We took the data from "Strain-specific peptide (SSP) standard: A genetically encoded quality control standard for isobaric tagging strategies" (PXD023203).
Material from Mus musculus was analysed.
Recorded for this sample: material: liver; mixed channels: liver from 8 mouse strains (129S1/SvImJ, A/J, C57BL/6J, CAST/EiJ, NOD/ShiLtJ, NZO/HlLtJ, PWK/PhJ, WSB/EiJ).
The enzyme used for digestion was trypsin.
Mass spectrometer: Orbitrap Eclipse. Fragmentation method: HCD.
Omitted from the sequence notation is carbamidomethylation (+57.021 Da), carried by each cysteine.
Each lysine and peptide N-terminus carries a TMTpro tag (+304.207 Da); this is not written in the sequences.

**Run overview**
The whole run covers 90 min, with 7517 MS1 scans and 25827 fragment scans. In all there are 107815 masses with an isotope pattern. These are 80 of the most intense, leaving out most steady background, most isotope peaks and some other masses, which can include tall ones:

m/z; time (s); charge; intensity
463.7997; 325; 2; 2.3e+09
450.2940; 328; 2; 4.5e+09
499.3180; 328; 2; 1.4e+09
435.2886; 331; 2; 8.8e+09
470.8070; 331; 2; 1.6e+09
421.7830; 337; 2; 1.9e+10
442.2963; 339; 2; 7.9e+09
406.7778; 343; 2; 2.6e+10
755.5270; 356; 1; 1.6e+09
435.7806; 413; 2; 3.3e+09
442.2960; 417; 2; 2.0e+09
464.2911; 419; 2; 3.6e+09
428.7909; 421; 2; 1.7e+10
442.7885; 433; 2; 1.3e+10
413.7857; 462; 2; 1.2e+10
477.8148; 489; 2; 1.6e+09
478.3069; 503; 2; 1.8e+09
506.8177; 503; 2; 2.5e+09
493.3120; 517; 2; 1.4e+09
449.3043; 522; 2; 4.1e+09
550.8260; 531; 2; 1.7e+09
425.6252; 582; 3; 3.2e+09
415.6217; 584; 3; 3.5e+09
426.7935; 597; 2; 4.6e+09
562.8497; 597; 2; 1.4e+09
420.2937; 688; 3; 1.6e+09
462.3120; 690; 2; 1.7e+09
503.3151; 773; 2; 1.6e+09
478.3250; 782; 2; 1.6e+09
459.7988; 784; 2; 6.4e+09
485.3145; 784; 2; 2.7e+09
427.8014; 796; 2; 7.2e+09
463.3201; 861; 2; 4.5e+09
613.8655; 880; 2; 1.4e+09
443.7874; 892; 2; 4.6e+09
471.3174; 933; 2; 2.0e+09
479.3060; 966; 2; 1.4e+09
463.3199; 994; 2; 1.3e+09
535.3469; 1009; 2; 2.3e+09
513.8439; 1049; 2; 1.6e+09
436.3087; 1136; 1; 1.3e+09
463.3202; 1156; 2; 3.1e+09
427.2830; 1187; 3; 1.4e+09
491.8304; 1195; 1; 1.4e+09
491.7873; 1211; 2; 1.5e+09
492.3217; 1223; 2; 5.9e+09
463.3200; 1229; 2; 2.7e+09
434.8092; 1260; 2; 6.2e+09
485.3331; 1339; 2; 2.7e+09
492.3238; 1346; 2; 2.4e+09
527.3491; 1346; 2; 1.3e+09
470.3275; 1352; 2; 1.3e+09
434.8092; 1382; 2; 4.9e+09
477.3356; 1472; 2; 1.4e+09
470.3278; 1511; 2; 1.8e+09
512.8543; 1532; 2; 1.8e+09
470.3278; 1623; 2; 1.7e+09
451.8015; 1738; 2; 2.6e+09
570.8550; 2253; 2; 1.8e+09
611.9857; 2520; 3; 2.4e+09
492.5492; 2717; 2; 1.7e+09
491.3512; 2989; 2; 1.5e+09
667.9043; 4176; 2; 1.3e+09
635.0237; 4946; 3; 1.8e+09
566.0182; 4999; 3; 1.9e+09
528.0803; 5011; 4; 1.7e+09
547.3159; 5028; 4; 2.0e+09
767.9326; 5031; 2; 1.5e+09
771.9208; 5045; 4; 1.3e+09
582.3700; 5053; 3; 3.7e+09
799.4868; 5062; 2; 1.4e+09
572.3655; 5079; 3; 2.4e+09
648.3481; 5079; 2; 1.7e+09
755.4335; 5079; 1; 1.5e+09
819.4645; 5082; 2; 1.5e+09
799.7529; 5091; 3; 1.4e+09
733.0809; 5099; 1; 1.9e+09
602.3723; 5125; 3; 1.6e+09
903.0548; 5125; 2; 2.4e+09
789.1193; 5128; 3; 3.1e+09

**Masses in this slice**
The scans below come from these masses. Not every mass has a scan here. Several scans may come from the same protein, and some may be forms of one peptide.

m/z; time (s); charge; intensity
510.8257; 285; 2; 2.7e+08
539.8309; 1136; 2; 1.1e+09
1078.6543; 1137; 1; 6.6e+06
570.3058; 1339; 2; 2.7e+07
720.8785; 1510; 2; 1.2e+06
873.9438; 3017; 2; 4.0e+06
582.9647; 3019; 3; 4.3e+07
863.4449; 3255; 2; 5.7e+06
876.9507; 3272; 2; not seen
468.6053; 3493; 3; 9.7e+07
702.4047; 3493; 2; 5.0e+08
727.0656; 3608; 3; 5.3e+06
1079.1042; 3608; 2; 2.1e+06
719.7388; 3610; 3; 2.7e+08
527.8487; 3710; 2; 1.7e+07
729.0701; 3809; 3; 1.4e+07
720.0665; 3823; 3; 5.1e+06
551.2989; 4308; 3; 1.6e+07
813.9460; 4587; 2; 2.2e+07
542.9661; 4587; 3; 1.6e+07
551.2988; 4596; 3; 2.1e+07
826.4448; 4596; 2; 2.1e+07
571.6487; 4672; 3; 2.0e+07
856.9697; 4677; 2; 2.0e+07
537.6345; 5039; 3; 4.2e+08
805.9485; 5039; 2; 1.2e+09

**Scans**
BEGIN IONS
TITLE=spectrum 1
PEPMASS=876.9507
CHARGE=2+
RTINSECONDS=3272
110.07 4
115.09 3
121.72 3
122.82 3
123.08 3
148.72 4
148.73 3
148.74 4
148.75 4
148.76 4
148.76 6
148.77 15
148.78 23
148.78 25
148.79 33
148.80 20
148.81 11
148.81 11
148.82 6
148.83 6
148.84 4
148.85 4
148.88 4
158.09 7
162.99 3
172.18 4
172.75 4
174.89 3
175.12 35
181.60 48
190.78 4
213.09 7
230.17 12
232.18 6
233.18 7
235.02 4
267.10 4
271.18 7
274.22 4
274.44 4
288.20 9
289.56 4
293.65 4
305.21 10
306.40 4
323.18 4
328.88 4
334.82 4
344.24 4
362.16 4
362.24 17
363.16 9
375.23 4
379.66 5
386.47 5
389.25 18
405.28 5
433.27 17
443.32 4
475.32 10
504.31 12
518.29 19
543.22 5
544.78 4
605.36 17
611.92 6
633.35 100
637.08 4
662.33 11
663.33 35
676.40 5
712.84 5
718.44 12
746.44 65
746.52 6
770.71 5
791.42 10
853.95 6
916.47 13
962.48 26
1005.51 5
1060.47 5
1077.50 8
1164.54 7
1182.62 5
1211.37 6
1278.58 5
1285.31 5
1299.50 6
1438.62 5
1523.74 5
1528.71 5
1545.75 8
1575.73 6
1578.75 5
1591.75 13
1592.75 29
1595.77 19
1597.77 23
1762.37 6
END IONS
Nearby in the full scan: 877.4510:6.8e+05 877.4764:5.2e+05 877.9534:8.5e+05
Proposed sequence: GLNSDS[+27.9949]VTEETLR
Est. probability: 80%
Alternative assignments: GLNSDSVT[+27.9949]EETLR (confidence 5%)
Peak assignments (best match): 158.09 = y1-NH3; 175.12 = y1; 271.18 = y2-NH3; 288.20 = y2; 305.21 = intact tag; 362.24 = b1; 389.25 = y3; 475.32 = b2; 518.29 = y4; 676.40 = b4; 791.42 = b5; 962.48 = y8; 1005.51 = b7; 1060.47 = y9-NH3; 1077.50 = y9; 1164.54 = y10; 1278.58 = y11

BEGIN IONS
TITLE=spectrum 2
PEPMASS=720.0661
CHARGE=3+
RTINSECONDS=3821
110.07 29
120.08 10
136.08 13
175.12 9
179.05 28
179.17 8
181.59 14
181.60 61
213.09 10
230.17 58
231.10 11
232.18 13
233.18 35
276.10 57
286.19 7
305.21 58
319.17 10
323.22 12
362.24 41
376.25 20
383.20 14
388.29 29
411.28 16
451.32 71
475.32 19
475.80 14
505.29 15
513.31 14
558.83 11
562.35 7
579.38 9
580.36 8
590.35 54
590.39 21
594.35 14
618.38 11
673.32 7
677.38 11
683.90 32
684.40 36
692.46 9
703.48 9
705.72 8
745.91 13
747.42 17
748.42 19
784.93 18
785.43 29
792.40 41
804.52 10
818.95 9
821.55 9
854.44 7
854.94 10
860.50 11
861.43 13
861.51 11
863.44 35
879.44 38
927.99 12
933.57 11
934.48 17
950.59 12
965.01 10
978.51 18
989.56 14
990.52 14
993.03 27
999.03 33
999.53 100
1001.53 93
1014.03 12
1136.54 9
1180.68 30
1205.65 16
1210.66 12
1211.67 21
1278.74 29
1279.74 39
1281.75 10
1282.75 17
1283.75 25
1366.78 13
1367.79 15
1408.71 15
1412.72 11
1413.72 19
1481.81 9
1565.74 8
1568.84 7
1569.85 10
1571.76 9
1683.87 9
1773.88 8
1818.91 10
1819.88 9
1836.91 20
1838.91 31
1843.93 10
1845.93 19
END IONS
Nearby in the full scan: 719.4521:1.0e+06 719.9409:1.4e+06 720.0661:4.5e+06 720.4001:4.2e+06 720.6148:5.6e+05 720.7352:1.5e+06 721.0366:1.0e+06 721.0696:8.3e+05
Proposed sequence: GLN[+0.9840]SDSVTEETLRK
Est. probability: 99%
Peak assignments: 305.21 = intact tag; 362.24 = b1; 411.28 = y4^2; 451.32 = y1; 475.32 = b2; 475.80 = y5^2; 562.35 = a3; 590.35 = b3; 590.39 = y2-NH3; 677.38 = b4; 683.90 = y9^2; 684.40 = y9^2 isotope; 703.48 = y3-NH3; 784.93 = y11^2; 785.43 = y11^2 isotope; 792.40 = b5; 804.52 = y4-NH3; 821.55 = y4; 854.44 = b13^2; 854.94 = b13^2 isotope; 861.43 = b6-H2O; 879.44 = b6; 933.57 = y5-NH3; 950.59 = y5; 978.51 = b7; 1180.68 = y7; 1279.74 = y8; 1366.78 = y9; 1367.79 = y9 isotope; 1481.81 = y10; 1568.84 = y11; 1569.85 = y11 isotope; 1683.87 = y12

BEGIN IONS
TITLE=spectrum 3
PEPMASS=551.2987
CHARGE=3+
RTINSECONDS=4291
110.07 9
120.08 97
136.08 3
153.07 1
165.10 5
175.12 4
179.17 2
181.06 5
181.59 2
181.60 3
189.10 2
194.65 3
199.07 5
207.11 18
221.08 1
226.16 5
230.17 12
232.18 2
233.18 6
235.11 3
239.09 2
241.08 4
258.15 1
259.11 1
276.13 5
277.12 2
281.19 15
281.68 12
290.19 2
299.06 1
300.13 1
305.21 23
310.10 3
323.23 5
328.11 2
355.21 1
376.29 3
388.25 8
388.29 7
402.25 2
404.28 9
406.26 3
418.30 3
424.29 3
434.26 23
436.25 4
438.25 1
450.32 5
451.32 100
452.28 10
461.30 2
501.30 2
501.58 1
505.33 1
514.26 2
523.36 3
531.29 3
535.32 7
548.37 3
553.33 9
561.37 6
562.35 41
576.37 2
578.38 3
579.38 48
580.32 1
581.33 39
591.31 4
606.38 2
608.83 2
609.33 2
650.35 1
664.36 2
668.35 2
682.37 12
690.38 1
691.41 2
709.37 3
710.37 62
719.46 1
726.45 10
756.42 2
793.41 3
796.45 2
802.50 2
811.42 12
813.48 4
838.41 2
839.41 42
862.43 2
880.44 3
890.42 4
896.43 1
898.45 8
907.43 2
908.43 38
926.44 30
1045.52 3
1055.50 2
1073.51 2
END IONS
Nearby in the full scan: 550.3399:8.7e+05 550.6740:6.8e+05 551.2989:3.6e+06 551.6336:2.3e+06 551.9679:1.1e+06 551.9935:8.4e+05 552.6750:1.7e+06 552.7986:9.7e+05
Proposed sequence: TFEES[+27.9949]FQK
Est. probability: 50%
Alternative assignments: T[+27.9949]FEESFQK (confidence 25%)
Peak assignments (best match): 120.08 = immonium F; 226.16 = y1^2; 259.11 = internal FE-H2O; 276.13 = internal FQ; 277.12 = internal FE; 281.68 = y2-NH3^2; 290.19 = y2^2; 305.21 = intact tag; 355.21 = y3-NH3^2; 406.26 = b1; 451.32 = y1; 535.32 = b2-H2O; 553.33 = b2; 561.37 = y2-H2O; 562.35 = y2-NH3; 579.38 = y2; 664.36 = b3-H2O; 682.37 = b3; 726.45 = y3; 793.41 = b4-H2O; 811.42 = b4; 898.45 = a5; 908.43 = b5-H2O; 926.44 = b5; 1045.52 = a6; 1055.50 = b6-H2O; 1073.51 = b6

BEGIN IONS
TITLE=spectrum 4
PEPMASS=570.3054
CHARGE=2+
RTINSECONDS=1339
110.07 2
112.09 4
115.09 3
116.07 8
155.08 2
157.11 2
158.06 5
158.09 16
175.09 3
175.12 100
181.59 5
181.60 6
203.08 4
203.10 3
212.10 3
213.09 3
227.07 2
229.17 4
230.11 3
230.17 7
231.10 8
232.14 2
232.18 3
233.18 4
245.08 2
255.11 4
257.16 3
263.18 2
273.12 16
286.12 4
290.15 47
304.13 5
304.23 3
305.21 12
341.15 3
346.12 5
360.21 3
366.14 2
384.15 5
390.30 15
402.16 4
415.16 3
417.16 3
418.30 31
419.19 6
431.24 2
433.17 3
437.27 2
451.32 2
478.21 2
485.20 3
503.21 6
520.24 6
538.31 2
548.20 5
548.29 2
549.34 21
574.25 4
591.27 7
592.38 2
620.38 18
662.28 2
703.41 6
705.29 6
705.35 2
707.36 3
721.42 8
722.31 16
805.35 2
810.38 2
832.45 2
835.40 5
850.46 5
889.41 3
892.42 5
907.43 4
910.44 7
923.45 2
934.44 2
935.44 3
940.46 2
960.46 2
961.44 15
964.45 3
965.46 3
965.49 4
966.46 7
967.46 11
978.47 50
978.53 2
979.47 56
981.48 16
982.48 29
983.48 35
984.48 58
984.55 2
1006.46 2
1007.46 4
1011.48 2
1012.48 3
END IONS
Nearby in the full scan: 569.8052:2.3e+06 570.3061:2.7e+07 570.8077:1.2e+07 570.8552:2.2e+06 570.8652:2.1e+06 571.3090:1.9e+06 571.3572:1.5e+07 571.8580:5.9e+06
Proposed sequence: IMATEDR
Est. probability: 99%
Peak assignments: 112.09 = immonium R-NH3; 157.11 = y1-H2O; 158.09 = y1-NH3; 175.09 = internal MA-CO; 175.12 = y1; 203.08 = internal MA; 203.10 = internal TE-CO; 213.09 = internal TE-H2O; 227.07 = internal ED-H2O; 231.10 = internal TE; 245.08 = internal ED; 273.12 = y2-NH3; 286.12 = internal MAT-H2O; 290.15 = y2; 304.13 = internal MAT; 305.21 = intact tag; 346.12 = internal TED; 390.30 = a1; 402.16 = y3-NH3; 417.16 = internal ATED; 418.30 = b1; 419.19 = y3; 433.17 = internal MATE; 503.21 = y4-NH3; 520.24 = y4; 549.34 = b2; 574.25 = y5-NH3; 591.27 = y5; 592.38 = a3; 620.38 = b3; 703.41 = b4-H2O; 705.29 = y6-NH3; 721.42 = b4; 722.31 = y6; 832.45 = b5-H2O; 850.46 = b5; 965.49 = b6

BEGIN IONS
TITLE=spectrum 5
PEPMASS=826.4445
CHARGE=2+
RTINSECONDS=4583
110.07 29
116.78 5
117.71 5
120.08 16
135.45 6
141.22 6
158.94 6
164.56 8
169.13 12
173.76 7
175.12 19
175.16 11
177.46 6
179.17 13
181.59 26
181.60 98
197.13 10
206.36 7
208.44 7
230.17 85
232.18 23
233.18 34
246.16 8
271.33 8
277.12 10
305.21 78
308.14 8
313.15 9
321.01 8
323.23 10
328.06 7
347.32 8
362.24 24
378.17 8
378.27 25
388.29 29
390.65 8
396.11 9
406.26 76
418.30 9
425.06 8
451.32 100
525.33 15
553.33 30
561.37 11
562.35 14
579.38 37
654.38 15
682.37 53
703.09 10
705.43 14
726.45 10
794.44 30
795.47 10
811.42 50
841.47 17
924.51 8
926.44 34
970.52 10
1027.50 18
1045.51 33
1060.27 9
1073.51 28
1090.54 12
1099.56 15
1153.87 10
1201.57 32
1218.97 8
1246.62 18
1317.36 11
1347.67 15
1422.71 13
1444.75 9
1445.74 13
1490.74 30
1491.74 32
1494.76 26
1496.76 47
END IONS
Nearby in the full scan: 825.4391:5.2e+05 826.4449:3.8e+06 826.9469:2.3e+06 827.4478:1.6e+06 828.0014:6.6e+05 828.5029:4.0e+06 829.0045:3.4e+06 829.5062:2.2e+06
Proposed sequence: TFEES[+27.9949]FQK
Est. probability: 90%
Peak assignments: 120.08 = immonium F; 305.21 = intact tag; 378.27 = a1; 406.26 = b1; 451.32 = y1; 525.33 = a2; 553.33 = b2; 561.37 = y2-H2O; 562.35 = y2-NH3; 579.38 = y2; 654.38 = a3; 682.37 = b3; 726.45 = y3; 811.42 = b4; 841.47 = y4; 926.44 = b5; 970.52 = y5; 1045.51 = a6; 1073.51 = b6; 1099.56 = y6; 1201.57 = b7; 1246.62 = y7

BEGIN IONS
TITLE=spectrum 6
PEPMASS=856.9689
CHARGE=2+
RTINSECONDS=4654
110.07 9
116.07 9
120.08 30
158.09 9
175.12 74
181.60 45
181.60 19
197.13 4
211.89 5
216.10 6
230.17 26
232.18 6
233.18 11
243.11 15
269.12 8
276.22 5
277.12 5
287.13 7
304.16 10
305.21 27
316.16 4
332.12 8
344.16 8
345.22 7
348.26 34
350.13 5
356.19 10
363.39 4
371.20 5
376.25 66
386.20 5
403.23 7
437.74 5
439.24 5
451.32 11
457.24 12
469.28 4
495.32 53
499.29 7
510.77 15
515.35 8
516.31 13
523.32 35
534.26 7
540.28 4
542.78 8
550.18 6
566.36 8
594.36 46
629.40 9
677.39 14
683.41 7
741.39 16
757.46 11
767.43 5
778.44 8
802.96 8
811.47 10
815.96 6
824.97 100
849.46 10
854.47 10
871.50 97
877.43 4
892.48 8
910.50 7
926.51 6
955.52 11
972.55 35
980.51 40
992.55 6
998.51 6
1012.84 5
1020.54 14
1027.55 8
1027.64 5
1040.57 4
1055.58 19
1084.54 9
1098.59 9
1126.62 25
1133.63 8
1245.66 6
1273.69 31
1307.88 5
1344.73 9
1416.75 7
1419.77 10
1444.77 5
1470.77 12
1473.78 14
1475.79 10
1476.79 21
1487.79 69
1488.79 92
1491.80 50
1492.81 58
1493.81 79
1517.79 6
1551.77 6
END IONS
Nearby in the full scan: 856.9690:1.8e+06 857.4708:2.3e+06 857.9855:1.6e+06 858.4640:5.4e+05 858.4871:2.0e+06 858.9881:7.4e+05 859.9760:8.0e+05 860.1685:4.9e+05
Proposed sequence: AFAM[+15.9949]TNQILVER
Est. probability: 99%
Peak assignments: 120.08 = immonium F; 158.09 = y1-NH3; 175.12 = y1; 287.13 = y2-NH3; 304.16 = y2; 305.21 = intact tag; 344.16 = internal TNQ; 348.26 = a1; 356.19 = internal NQI; 376.25 = b1; 386.20 = y3-NH3; 403.23 = y3; 457.24 = internal TNQI; 469.28 = internal NQIL; 495.32 = a2; 499.29 = y4-NH3; 516.31 = y4; 523.32 = b2; 566.36 = a3; 594.36 = b3; 629.40 = y5; 677.39 = b4-CH4SO; 741.39 = b4; 757.46 = y6; 778.44 = b5-CH4SO; 824.97 = p-CH4SO^2; 854.47 = y7-NH3; 871.50 = y7; 892.48 = b6-CH4SO; 955.52 = y8-NH3; 972.55 = y8; 1020.54 = b7-CH4SO; 1055.58 = y9-CH4SO; 1084.54 = b7; 1126.62 = y10-CH4SO; 1133.63 = b8-CH4SO; 1273.69 = y11-CH4SO

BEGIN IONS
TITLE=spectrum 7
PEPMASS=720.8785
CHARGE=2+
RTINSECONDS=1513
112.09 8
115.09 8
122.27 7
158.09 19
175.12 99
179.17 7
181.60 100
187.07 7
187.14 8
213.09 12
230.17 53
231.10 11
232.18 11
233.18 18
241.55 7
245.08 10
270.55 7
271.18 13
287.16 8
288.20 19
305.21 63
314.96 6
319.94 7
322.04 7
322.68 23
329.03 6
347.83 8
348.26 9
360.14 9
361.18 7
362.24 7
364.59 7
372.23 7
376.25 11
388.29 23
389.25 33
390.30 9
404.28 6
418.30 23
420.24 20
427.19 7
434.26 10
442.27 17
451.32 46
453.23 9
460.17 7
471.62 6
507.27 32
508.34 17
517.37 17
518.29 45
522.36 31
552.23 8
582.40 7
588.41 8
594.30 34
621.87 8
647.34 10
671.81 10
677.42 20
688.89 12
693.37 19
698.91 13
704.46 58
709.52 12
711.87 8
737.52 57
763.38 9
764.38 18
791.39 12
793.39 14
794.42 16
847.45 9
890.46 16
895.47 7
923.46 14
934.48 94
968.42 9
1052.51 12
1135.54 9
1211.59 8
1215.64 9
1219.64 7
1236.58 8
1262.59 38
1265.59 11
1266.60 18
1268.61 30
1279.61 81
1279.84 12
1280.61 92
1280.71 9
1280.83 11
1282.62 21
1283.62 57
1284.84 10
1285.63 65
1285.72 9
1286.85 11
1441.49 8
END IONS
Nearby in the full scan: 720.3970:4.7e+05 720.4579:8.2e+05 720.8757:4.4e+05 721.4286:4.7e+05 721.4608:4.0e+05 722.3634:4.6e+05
Proposed sequence: SDSVTEETLR
Est. probability: 99%
Peak assignments: 112.09 = immonium R-NH3; 158.09 = y1-NH3; 175.12 = y1; 271.18 = y2-NH3; 288.20 = y2; 305.21 = intact tag; 360.14 = internal TEE; 372.23 = y3-NH3; 389.25 = y3; 507.27 = b2; 518.29 = y4; 594.30 = b3; 647.34 = y5; 693.37 = b4; 711.87 = p-H2O^2; 794.42 = b5; 847.45 = y7; 895.47 = a6; 923.46 = b6; 934.48 = y8; 1052.51 = b7; 1135.54 = b8-H2O

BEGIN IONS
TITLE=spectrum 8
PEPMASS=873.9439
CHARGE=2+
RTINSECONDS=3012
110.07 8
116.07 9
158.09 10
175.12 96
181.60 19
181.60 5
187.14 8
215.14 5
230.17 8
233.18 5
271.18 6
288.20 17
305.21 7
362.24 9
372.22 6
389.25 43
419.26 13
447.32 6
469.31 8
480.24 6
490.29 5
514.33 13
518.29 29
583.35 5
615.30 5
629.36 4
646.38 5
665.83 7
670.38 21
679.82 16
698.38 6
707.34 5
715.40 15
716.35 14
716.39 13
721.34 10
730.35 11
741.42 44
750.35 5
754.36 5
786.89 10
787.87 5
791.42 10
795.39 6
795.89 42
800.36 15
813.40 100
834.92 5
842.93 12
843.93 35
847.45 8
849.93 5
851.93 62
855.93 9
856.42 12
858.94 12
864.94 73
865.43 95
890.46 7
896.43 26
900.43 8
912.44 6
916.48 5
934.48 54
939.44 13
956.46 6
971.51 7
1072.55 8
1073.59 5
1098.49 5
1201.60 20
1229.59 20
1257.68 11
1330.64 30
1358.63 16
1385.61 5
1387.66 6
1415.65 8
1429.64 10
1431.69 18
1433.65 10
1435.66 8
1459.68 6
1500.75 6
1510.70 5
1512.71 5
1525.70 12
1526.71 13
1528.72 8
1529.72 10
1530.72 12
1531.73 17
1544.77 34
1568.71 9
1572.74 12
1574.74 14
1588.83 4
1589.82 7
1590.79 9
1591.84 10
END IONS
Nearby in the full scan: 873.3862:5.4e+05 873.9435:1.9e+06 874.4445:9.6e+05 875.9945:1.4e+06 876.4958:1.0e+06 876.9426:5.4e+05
Compared with scan 7, the neutral mass is about 306.13 Da heavier. Shared peaks include scan 7's y1, y2, y3, y4, y7 and y8. Shifted by that mass: scan 7's b2 to 813.40 (b5 here), b3 to 900.43 (b6 here), b6 to 1229.59 (b9 here), b7 to 1358.63 (b10 here).
Proposed sequence: GLNSDSVTEETLR with a sodium ion in place of a proton (+21.982 Da); the site is not settled
Est. probability: 90%
Peak assignments: 158.09 = y1-NH3; 175.12 = y1; 187.14 = internal TL-CO; 215.14 = internal TL; 271.18 = y2-NH3; 288.20 = y2; 305.21 = intact tag; 362.24 = b1; 372.22 = y3-NH3; 389.25 = y3; 447.32 = a2; 518.29 = y4; 795.39 = b5-H2O; 813.40 = b5; 847.45 = y7; 864.94 = p-H2O^2; 865.43 = p-NH3^2; 900.43 = b6; 916.48 = y8-H2O; 934.48 = y8; 1201.60 = a9; 1229.59 = b9; 1330.64 = a10; 1358.63 = b10; 1431.69 = a11; 1459.68 = b11

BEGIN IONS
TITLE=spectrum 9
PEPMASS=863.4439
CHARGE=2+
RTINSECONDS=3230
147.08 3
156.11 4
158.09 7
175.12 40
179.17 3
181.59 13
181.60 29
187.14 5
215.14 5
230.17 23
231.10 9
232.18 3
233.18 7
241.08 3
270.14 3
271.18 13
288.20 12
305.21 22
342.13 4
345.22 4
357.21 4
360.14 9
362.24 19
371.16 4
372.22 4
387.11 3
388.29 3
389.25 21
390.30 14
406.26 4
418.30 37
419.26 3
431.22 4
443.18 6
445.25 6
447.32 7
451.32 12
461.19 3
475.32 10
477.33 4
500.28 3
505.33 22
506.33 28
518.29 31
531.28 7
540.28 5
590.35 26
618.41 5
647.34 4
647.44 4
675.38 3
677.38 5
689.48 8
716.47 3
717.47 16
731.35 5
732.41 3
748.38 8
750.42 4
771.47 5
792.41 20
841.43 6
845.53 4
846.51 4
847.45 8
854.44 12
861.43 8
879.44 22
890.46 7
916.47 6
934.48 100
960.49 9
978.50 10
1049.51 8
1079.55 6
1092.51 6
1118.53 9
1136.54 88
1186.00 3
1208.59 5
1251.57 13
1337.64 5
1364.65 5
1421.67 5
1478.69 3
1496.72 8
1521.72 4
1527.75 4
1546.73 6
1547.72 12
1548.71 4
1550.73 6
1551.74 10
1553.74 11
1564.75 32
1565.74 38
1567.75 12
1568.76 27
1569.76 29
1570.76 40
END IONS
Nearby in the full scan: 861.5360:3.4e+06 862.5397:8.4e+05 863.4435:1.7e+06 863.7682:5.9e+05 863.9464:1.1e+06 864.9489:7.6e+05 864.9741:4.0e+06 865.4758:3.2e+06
Compared with scan 2, this peptide measures about 432.30 Da lighter. The peaks in common include scan 2's b1, b2, b3, b4, b5, b6 and b7. Moved by the same mass: that scan's y4 to 389.25 (y3 here), y5 to 518.29 (y4 here), y7 to 748.38 (y6 here), y8 to 847.45 (y7 here), y9 to 934.48 (y8 here).
Proposed sequence: GLN[+0.9840]SDSVTEETLR
Est. probability: 99%
Peak assignments: 158.09 = y1-NH3; 175.12 = y1; 187.14 = internal TL-CO; 215.14 = internal TL; 231.10 = internal TE; 271.18 = y2-NH3; 288.20 = y2; 305.21 = intact tag; 342.13 = internal TEE-H2O; 360.14 = internal TEE; 362.24 = b1; 372.22 = y3-NH3; 389.25 = y3; 447.32 = a2; 461.19 = internal TEET; 475.32 = b2; 500.28 = y4-H2O; 518.29 = y4; 590.35 = b3; 647.34 = y5; 677.38 = b4; 731.35 = y6-NH3; 748.38 = y6; 792.41 = b5; 847.45 = y7; 854.44 = p-H2O^2; 861.43 = b6-H2O; 879.44 = b6; 916.47 = y8-H2O; 934.48 = y8; 960.49 = b7-H2O; 978.50 = b7; 1049.51 = y9; 1079.55 = b8; 1118.53 = y10-H2O; 1136.54 = y10; 1208.59 = b9; 1251.57 = y11; 1337.64 = b10; 1364.65 = y12

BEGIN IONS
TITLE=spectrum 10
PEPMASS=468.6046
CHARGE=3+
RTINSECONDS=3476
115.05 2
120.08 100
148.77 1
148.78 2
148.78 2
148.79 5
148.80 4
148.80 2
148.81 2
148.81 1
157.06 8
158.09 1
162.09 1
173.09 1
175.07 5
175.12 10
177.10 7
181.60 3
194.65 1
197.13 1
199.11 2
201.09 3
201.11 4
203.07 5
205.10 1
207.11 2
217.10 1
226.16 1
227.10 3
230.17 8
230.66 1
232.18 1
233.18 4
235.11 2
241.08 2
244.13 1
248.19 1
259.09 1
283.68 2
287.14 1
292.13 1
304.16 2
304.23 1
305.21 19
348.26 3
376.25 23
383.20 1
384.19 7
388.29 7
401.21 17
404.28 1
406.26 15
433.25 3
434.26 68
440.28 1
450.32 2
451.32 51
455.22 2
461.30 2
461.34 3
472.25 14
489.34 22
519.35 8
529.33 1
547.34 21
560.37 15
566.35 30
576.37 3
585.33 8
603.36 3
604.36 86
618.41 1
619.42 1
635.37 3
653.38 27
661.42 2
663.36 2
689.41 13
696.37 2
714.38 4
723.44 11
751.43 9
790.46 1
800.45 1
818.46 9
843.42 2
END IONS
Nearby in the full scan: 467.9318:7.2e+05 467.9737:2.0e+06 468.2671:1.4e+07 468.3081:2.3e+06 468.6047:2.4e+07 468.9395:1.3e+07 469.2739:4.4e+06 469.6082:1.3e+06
Proposed sequence: EIGFSDK
Est. probability: 90%
Peak assignments: 120.08 = immonium F; 175.07 = internal SD-CO; 177.10 = internal GF-CO; 203.07 = internal SD; 205.10 = internal GF; 207.11 = internal FS-CO; 217.10 = internal FS-H2O; 226.16 = y1^2; 235.11 = internal FS; 283.68 = y2^2; 292.13 = internal GFS; 305.21 = intact tag; 406.26 = a1; 434.26 = b1; 451.32 = y1; 519.35 = a2; 529.33 = b2-H2O; 547.34 = b2; 566.35 = y2; 576.37 = a3; 604.36 = b3; 635.37 = y3-H2O; 653.38 = y3; 723.44 = a4; 751.43 = b4; 800.45 = y4
Apparently also in the isolation window: AIAEELAPER, 3+, precursor 468.27. Ions: 175.12 = y1; 304.16 = y2; 401.21 = y3; 472.25 = y4; 489.34 = b2; 560.37 = b3; 585.33 = y5; 689.41 = b4; 714.38 = y6; 818.46 = b5; 843.42 = y7

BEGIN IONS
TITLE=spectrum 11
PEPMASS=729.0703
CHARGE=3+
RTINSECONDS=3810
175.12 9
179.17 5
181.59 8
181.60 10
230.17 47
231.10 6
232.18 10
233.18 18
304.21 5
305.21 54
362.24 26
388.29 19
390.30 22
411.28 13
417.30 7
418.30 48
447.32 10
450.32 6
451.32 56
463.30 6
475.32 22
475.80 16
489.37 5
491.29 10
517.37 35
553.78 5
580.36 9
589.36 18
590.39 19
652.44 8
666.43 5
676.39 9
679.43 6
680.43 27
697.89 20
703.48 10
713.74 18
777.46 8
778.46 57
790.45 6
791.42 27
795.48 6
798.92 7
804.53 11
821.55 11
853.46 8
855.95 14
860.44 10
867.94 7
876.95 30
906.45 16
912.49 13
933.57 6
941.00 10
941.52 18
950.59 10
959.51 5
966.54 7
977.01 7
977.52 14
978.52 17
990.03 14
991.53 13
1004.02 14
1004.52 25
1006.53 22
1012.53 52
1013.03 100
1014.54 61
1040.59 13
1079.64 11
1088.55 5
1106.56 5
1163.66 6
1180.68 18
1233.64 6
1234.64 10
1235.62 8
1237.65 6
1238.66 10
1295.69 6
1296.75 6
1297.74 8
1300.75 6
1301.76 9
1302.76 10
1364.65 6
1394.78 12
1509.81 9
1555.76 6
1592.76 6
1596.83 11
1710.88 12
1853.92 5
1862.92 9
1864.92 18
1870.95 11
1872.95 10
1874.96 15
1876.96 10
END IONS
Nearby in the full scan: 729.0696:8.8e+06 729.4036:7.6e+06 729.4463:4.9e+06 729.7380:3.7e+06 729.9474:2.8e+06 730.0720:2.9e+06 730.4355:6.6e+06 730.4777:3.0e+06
Relative to scan 2, this peptide measures about 27.01 Da heavier. Shared peaks include scan 2's b1, b2, y1, y4, y4^2, y5, y5^2 and y7. Moved by the same mass, divided by the ion's charge: scan 2's b6 to 906.45, b13^2 to 867.94, y12 to 1710.88.
Proposed sequence: GLNSDS[+27.9949]VTEETLRK
Est. probability: 60%
Alternative assignments: GLNSDSVT[+27.9949]EETLRK (confidence 30%)
Peak assignments (best match): 304.21 = y2^2; 305.21 = intact tag; 362.24 = b1; 411.28 = y4^2; 447.32 = a2; 451.32 = y1; 475.32 = b2; 475.80 = y5^2; 589.36 = b3; 590.39 = y2-NH3; 676.39 = b4; 697.89 = y9^2; 703.48 = y3-NH3; 791.42 = b5; 798.92 = y11^2; 804.53 = y4-NH3; 821.55 = y4; 855.95 = y12^2; 867.94 = b13^2; 906.45 = b6; 912.49 = y13^2; 933.57 = y5-NH3; 950.59 = y5; 1079.64 = y6; 1088.55 = b8-H2O; 1106.56 = b8; 1163.66 = y7-NH3; 1180.68 = y7; 1235.62 = b9; 1364.65 = b10; 1394.78 = y9; 1509.81 = y10; 1596.83 = y11; 1710.88 = y12

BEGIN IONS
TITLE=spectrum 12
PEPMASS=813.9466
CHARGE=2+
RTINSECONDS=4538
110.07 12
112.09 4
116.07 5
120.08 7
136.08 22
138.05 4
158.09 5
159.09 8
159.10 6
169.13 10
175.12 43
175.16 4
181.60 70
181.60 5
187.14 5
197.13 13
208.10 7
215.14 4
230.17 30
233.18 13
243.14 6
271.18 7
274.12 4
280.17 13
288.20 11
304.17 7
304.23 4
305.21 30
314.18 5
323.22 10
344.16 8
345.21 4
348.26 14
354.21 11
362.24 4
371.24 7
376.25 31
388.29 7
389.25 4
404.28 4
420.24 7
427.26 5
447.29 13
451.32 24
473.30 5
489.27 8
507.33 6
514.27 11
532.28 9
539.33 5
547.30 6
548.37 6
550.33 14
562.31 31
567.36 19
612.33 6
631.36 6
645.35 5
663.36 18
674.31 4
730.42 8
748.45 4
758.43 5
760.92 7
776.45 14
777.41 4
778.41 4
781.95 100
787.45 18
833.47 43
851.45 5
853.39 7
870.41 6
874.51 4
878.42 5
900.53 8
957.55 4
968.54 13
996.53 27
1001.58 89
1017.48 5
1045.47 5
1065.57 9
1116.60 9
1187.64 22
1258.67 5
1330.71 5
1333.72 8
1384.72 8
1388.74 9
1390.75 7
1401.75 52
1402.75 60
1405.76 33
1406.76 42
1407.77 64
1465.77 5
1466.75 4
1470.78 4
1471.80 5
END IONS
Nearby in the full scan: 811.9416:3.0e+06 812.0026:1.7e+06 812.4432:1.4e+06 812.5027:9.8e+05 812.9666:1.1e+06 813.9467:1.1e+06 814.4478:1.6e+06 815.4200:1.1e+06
Proposed sequence: AADTIGYPVM[+15.9949]IR
Est. probability: 99%
Peak assignments: 112.09 = immonium R-NH3; 136.08 = immonium Y; 158.09 = y1-NH3; 175.12 = y1; 271.18 = y2-NH3; 288.20 = y2; 305.21 = intact tag; 344.16 = internal PVM[+15.9949]; 348.26 = a1; 371.24 = y3-CH4SO; 376.25 = b1; 447.29 = b2; 562.31 = b3; 567.36 = y5-CH4SO; 631.36 = y5; 645.35 = b4-H2O; 663.36 = b4; 730.42 = y6-CH4SO; 748.45 = a5; 758.43 = b5-H2O; 776.45 = b5; 781.95 = p-CH4SO^2; 787.45 = y7-CH4SO; 833.47 = b6; 851.45 = y7; 900.53 = y8-CH4SO; 968.54 = a7; 996.53 = b7; 1001.58 = y9-CH4SO; 1065.57 = y9; 1116.60 = y10-CH4SO; 1187.64 = y11-CH4SO

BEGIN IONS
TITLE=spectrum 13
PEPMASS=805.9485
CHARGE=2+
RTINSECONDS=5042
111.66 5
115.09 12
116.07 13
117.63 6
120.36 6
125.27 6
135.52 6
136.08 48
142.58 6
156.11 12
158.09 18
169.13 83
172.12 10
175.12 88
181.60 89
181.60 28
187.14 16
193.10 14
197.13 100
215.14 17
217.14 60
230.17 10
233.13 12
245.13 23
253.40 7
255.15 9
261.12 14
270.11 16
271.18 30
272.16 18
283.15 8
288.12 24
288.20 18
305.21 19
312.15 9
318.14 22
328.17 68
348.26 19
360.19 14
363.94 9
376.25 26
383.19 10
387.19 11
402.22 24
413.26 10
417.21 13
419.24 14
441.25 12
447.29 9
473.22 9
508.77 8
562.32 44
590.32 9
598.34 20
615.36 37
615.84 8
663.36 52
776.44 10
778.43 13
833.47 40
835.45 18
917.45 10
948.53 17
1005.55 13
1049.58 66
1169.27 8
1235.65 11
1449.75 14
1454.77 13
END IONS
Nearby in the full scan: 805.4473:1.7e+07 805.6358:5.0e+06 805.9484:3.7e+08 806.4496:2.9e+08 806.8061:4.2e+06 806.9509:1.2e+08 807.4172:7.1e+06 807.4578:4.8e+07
Against scan 12, this peptide measures about 16.00 Da lighter. Shared peaks include scan 12's b1, b2, b3, b4, b5, b6, y1 and y2. Shifted by that mass: that scan's y5 to 615.36, y7 to 835.45, y9 to 1049.58.
Proposed sequence: AADTIGYPVMIR
Est. probability: 99%
Peak assignments: 136.08 = immonium Y; 158.09 = y1-NH3; 169.13 = internal PV-CO; 175.12 = y1; 187.14 = internal TI-CO; 197.13 = internal PV; 215.14 = internal TI; 217.14 = internal MI-CO; 233.13 = internal YP-CO; 245.13 = internal MI; 261.12 = internal YP; 270.11 = internal ADT-H2O; 271.18 = y2-NH3; 272.16 = internal TIG; 288.12 = internal ADT; 288.20 = y2; 305.21 = intact tag; 318.14 = internal GYP; 328.17 = internal PVM; 348.26 = a1; 360.19 = internal YPV; 376.25 = b1; 387.19 = internal DTIG; 402.22 = y3-NH3; 417.21 = internal GYPV; 419.24 = y3; 441.25 = internal PVMI; 447.29 = b2; 562.32 = b3; 598.34 = y5-NH3; 615.36 = y5; 663.36 = b4; 776.44 = b5; 778.43 = y6; 833.47 = b6; 835.45 = y7; 948.53 = y8; 1049.58 = y9; 1235.65 = y11

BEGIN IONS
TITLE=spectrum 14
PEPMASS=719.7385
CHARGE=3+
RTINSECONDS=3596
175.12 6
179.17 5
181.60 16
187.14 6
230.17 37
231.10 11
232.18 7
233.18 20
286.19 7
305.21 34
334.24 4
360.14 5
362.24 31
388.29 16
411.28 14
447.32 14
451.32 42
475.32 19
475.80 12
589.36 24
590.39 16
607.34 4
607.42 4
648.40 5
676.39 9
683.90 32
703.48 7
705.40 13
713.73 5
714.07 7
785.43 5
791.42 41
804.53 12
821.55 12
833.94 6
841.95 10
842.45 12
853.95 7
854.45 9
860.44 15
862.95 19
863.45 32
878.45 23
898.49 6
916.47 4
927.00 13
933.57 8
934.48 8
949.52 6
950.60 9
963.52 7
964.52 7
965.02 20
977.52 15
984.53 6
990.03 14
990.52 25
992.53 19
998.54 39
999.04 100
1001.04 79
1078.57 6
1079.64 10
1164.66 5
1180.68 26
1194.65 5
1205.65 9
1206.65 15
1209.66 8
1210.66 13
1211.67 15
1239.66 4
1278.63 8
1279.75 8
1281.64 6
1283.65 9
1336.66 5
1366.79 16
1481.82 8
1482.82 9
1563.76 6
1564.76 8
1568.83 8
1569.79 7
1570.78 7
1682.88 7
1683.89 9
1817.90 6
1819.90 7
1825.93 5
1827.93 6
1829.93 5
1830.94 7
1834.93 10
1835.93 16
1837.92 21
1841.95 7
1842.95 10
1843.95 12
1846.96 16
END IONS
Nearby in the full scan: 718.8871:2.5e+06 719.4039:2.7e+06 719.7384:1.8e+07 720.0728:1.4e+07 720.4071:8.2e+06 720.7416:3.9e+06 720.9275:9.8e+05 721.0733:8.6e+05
Against scan 2, this peptide measures about 0.98 Da lighter. Shared peaks include that scan's y4^2, y5, y5^2, y7, y8, y9, y9^2 and y10. Moved by the same mass: scan 2's b3 to 589.36, b4 to 676.39, b5 to 791.42, b6 to 878.45, b7 to 977.52.
Proposed sequence: GLNSDSVTEETLRK
Est. probability: 99%
Peak assignments: 305.21 = intact tag; 334.24 = a1; 360.14 = internal TEE; 362.24 = b1; 411.28 = y4^2; 447.32 = a2; 451.32 = y1; 475.32 = b2; 475.80 = y5^2; 589.36 = b3; 590.39 = y2-NH3; 607.42 = y2; 648.40 = a4; 676.39 = b4; 683.90 = y9^2; 703.48 = y3-NH3; 713.73 = p-H2O^3; 714.07 = p-NH3^3; 791.42 = b5; 804.53 = y4-NH3; 821.55 = y4; 841.95 = y12^2; 842.45 = y12^2 isotope; 853.95 = b13^2; 854.45 = b13^2 isotope; 860.44 = b6-H2O; 878.45 = b6; 898.49 = y13^2; 933.57 = y5-NH3; 949.52 = a7; 950.60 = y5; 977.52 = b7; 1078.57 = b8; 1079.64 = y6; 1180.68 = y7; 1279.75 = y8; 1336.66 = b10; 1366.79 = y9; 1481.82 = y10; 1482.82 = y10 isotope; 1682.88 = y12; 1683.89 = y12 isotope

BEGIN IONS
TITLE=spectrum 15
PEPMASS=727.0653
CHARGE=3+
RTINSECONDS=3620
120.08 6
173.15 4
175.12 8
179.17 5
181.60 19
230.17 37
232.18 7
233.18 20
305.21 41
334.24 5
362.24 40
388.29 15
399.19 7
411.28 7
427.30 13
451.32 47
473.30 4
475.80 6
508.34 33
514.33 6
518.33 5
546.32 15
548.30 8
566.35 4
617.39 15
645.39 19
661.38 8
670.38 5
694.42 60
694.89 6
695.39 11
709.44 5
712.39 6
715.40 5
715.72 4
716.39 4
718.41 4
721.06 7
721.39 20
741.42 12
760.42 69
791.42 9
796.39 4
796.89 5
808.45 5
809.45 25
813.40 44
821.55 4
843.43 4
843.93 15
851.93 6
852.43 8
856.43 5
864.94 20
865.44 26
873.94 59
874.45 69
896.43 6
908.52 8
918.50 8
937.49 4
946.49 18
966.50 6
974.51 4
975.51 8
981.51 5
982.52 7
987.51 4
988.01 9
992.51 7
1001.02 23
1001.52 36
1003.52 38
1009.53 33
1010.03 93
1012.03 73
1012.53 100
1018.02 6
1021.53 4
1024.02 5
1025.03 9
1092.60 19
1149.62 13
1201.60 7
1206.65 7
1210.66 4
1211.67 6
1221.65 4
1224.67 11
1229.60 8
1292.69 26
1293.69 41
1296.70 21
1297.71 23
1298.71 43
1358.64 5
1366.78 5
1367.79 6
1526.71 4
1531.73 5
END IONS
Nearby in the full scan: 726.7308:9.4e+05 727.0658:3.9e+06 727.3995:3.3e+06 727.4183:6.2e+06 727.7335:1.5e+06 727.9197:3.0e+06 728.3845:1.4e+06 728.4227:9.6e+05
Proposed sequence: unassigned

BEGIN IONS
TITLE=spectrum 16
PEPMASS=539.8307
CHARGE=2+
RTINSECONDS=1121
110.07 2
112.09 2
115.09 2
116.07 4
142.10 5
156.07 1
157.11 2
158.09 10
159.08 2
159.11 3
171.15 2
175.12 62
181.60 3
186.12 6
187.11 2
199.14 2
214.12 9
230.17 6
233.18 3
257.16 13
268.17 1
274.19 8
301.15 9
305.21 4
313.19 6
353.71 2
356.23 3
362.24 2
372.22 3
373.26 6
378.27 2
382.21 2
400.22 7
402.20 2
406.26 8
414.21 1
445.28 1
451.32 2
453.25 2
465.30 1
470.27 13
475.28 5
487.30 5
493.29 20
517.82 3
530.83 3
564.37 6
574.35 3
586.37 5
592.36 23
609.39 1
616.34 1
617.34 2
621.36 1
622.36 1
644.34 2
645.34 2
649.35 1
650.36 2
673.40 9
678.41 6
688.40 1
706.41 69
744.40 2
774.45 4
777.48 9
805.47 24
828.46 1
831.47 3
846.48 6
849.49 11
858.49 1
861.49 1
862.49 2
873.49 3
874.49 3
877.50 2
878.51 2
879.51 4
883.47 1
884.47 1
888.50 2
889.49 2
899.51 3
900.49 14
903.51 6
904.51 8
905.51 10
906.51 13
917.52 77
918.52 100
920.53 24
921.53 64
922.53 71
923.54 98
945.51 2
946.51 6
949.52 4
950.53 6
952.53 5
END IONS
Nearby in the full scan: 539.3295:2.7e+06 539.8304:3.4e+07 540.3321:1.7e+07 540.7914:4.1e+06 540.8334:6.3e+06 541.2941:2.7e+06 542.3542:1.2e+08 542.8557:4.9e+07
Proposed sequence: TSVNVVR
Est. probability: 99%
Peak assignments: 112.09 = immonium R-NH3; 157.11 = y1-H2O; 158.09 = y1-NH3; 175.12 = y1; 257.16 = y2-NH3; 274.19 = y2; 301.15 = internal SVN; 305.21 = intact tag; 313.19 = internal VNV; 356.23 = y3-NH3; 373.26 = y3; 378.27 = a1; 400.22 = internal SVNV; 406.26 = b1; 465.30 = a2; 470.27 = y4-NH3; 475.28 = b2-H2O; 487.30 = y4; 493.29 = b2; 530.83 = p-H2O^2; 564.37 = a3; 574.35 = b3-H2O; 586.37 = y5; 592.36 = b3; 673.40 = y6; 678.41 = a4; 688.40 = b4-H2O; 706.41 = b4; 777.48 = a5; 805.47 = b5

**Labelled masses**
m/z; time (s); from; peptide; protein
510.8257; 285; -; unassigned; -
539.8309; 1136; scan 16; TSVNVVR; Cps1
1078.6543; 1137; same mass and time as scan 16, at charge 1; TSVNVVR; Cps1
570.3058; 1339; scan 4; IMATEDR; Cps1
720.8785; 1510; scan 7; SDSVTEETLR; Cps1
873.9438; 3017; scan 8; GLNSDSVTEETLR + a sodium ion in place of a proton (+21.982 Da) (site open); Cps1
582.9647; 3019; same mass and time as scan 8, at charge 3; GLNSDSVTEETLR + a sodium ion in place of a proton (+21.982 Da) (site open); Cps1
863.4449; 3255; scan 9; GLN[+0.9840]SDSVTEETLR; Cps1
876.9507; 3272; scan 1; GLNSDS[+27.9949]VTEETLR (site uncertain); Cps1
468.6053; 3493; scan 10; EIGFSDK; Cps1
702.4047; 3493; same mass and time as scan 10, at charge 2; EIGFSDK; Cps1
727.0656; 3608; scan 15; unassigned; -
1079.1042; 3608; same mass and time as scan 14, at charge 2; GLNSDSVTEETLRK; Cps1
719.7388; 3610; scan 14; GLNSDSVTEETLRK; Cps1
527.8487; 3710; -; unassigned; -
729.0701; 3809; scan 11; GLNSDS[+27.9949]VTEETLRK (site uncertain); Cps1
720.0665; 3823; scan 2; GLN[+0.9840]SDSVTEETLRK; Cps1
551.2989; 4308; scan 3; TFEES[+27.9949]FQK (only a guess); Cps1, if the peptide is right
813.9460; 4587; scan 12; AADTIGYPVM[+15.9949]IR; Cps1
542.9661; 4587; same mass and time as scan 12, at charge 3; AADTIGYPVM[+15.9949]IR; Cps1
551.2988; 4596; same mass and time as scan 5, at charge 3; TFEES[+27.9949]FQK; Cps1
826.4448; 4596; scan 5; TFEES[+27.9949]FQK; Cps1
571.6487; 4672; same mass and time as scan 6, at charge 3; AFAM[+15.9949]TNQILVER; Cps1
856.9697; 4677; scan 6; AFAM[+15.9949]TNQILVER; Cps1
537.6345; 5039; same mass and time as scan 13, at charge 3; AADTIGYPVMIR; Cps1
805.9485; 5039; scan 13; AADTIGYPVMIR; Cps1

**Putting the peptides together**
- Scans 1, 2, 4, 5, 6, 7, 8, 9, 10, 11, 12, 13, 14 and 16: 9 peptides of Carbamoyl-phosphate synthase [ammonia], mitochondrial (Cps1, Q8C196). These scans cover residues 541-547, 576-587, 613-624, 683-689, 804-811, 893-906 and 909-915 of its 1500 residues. Scan 3 may belong here too.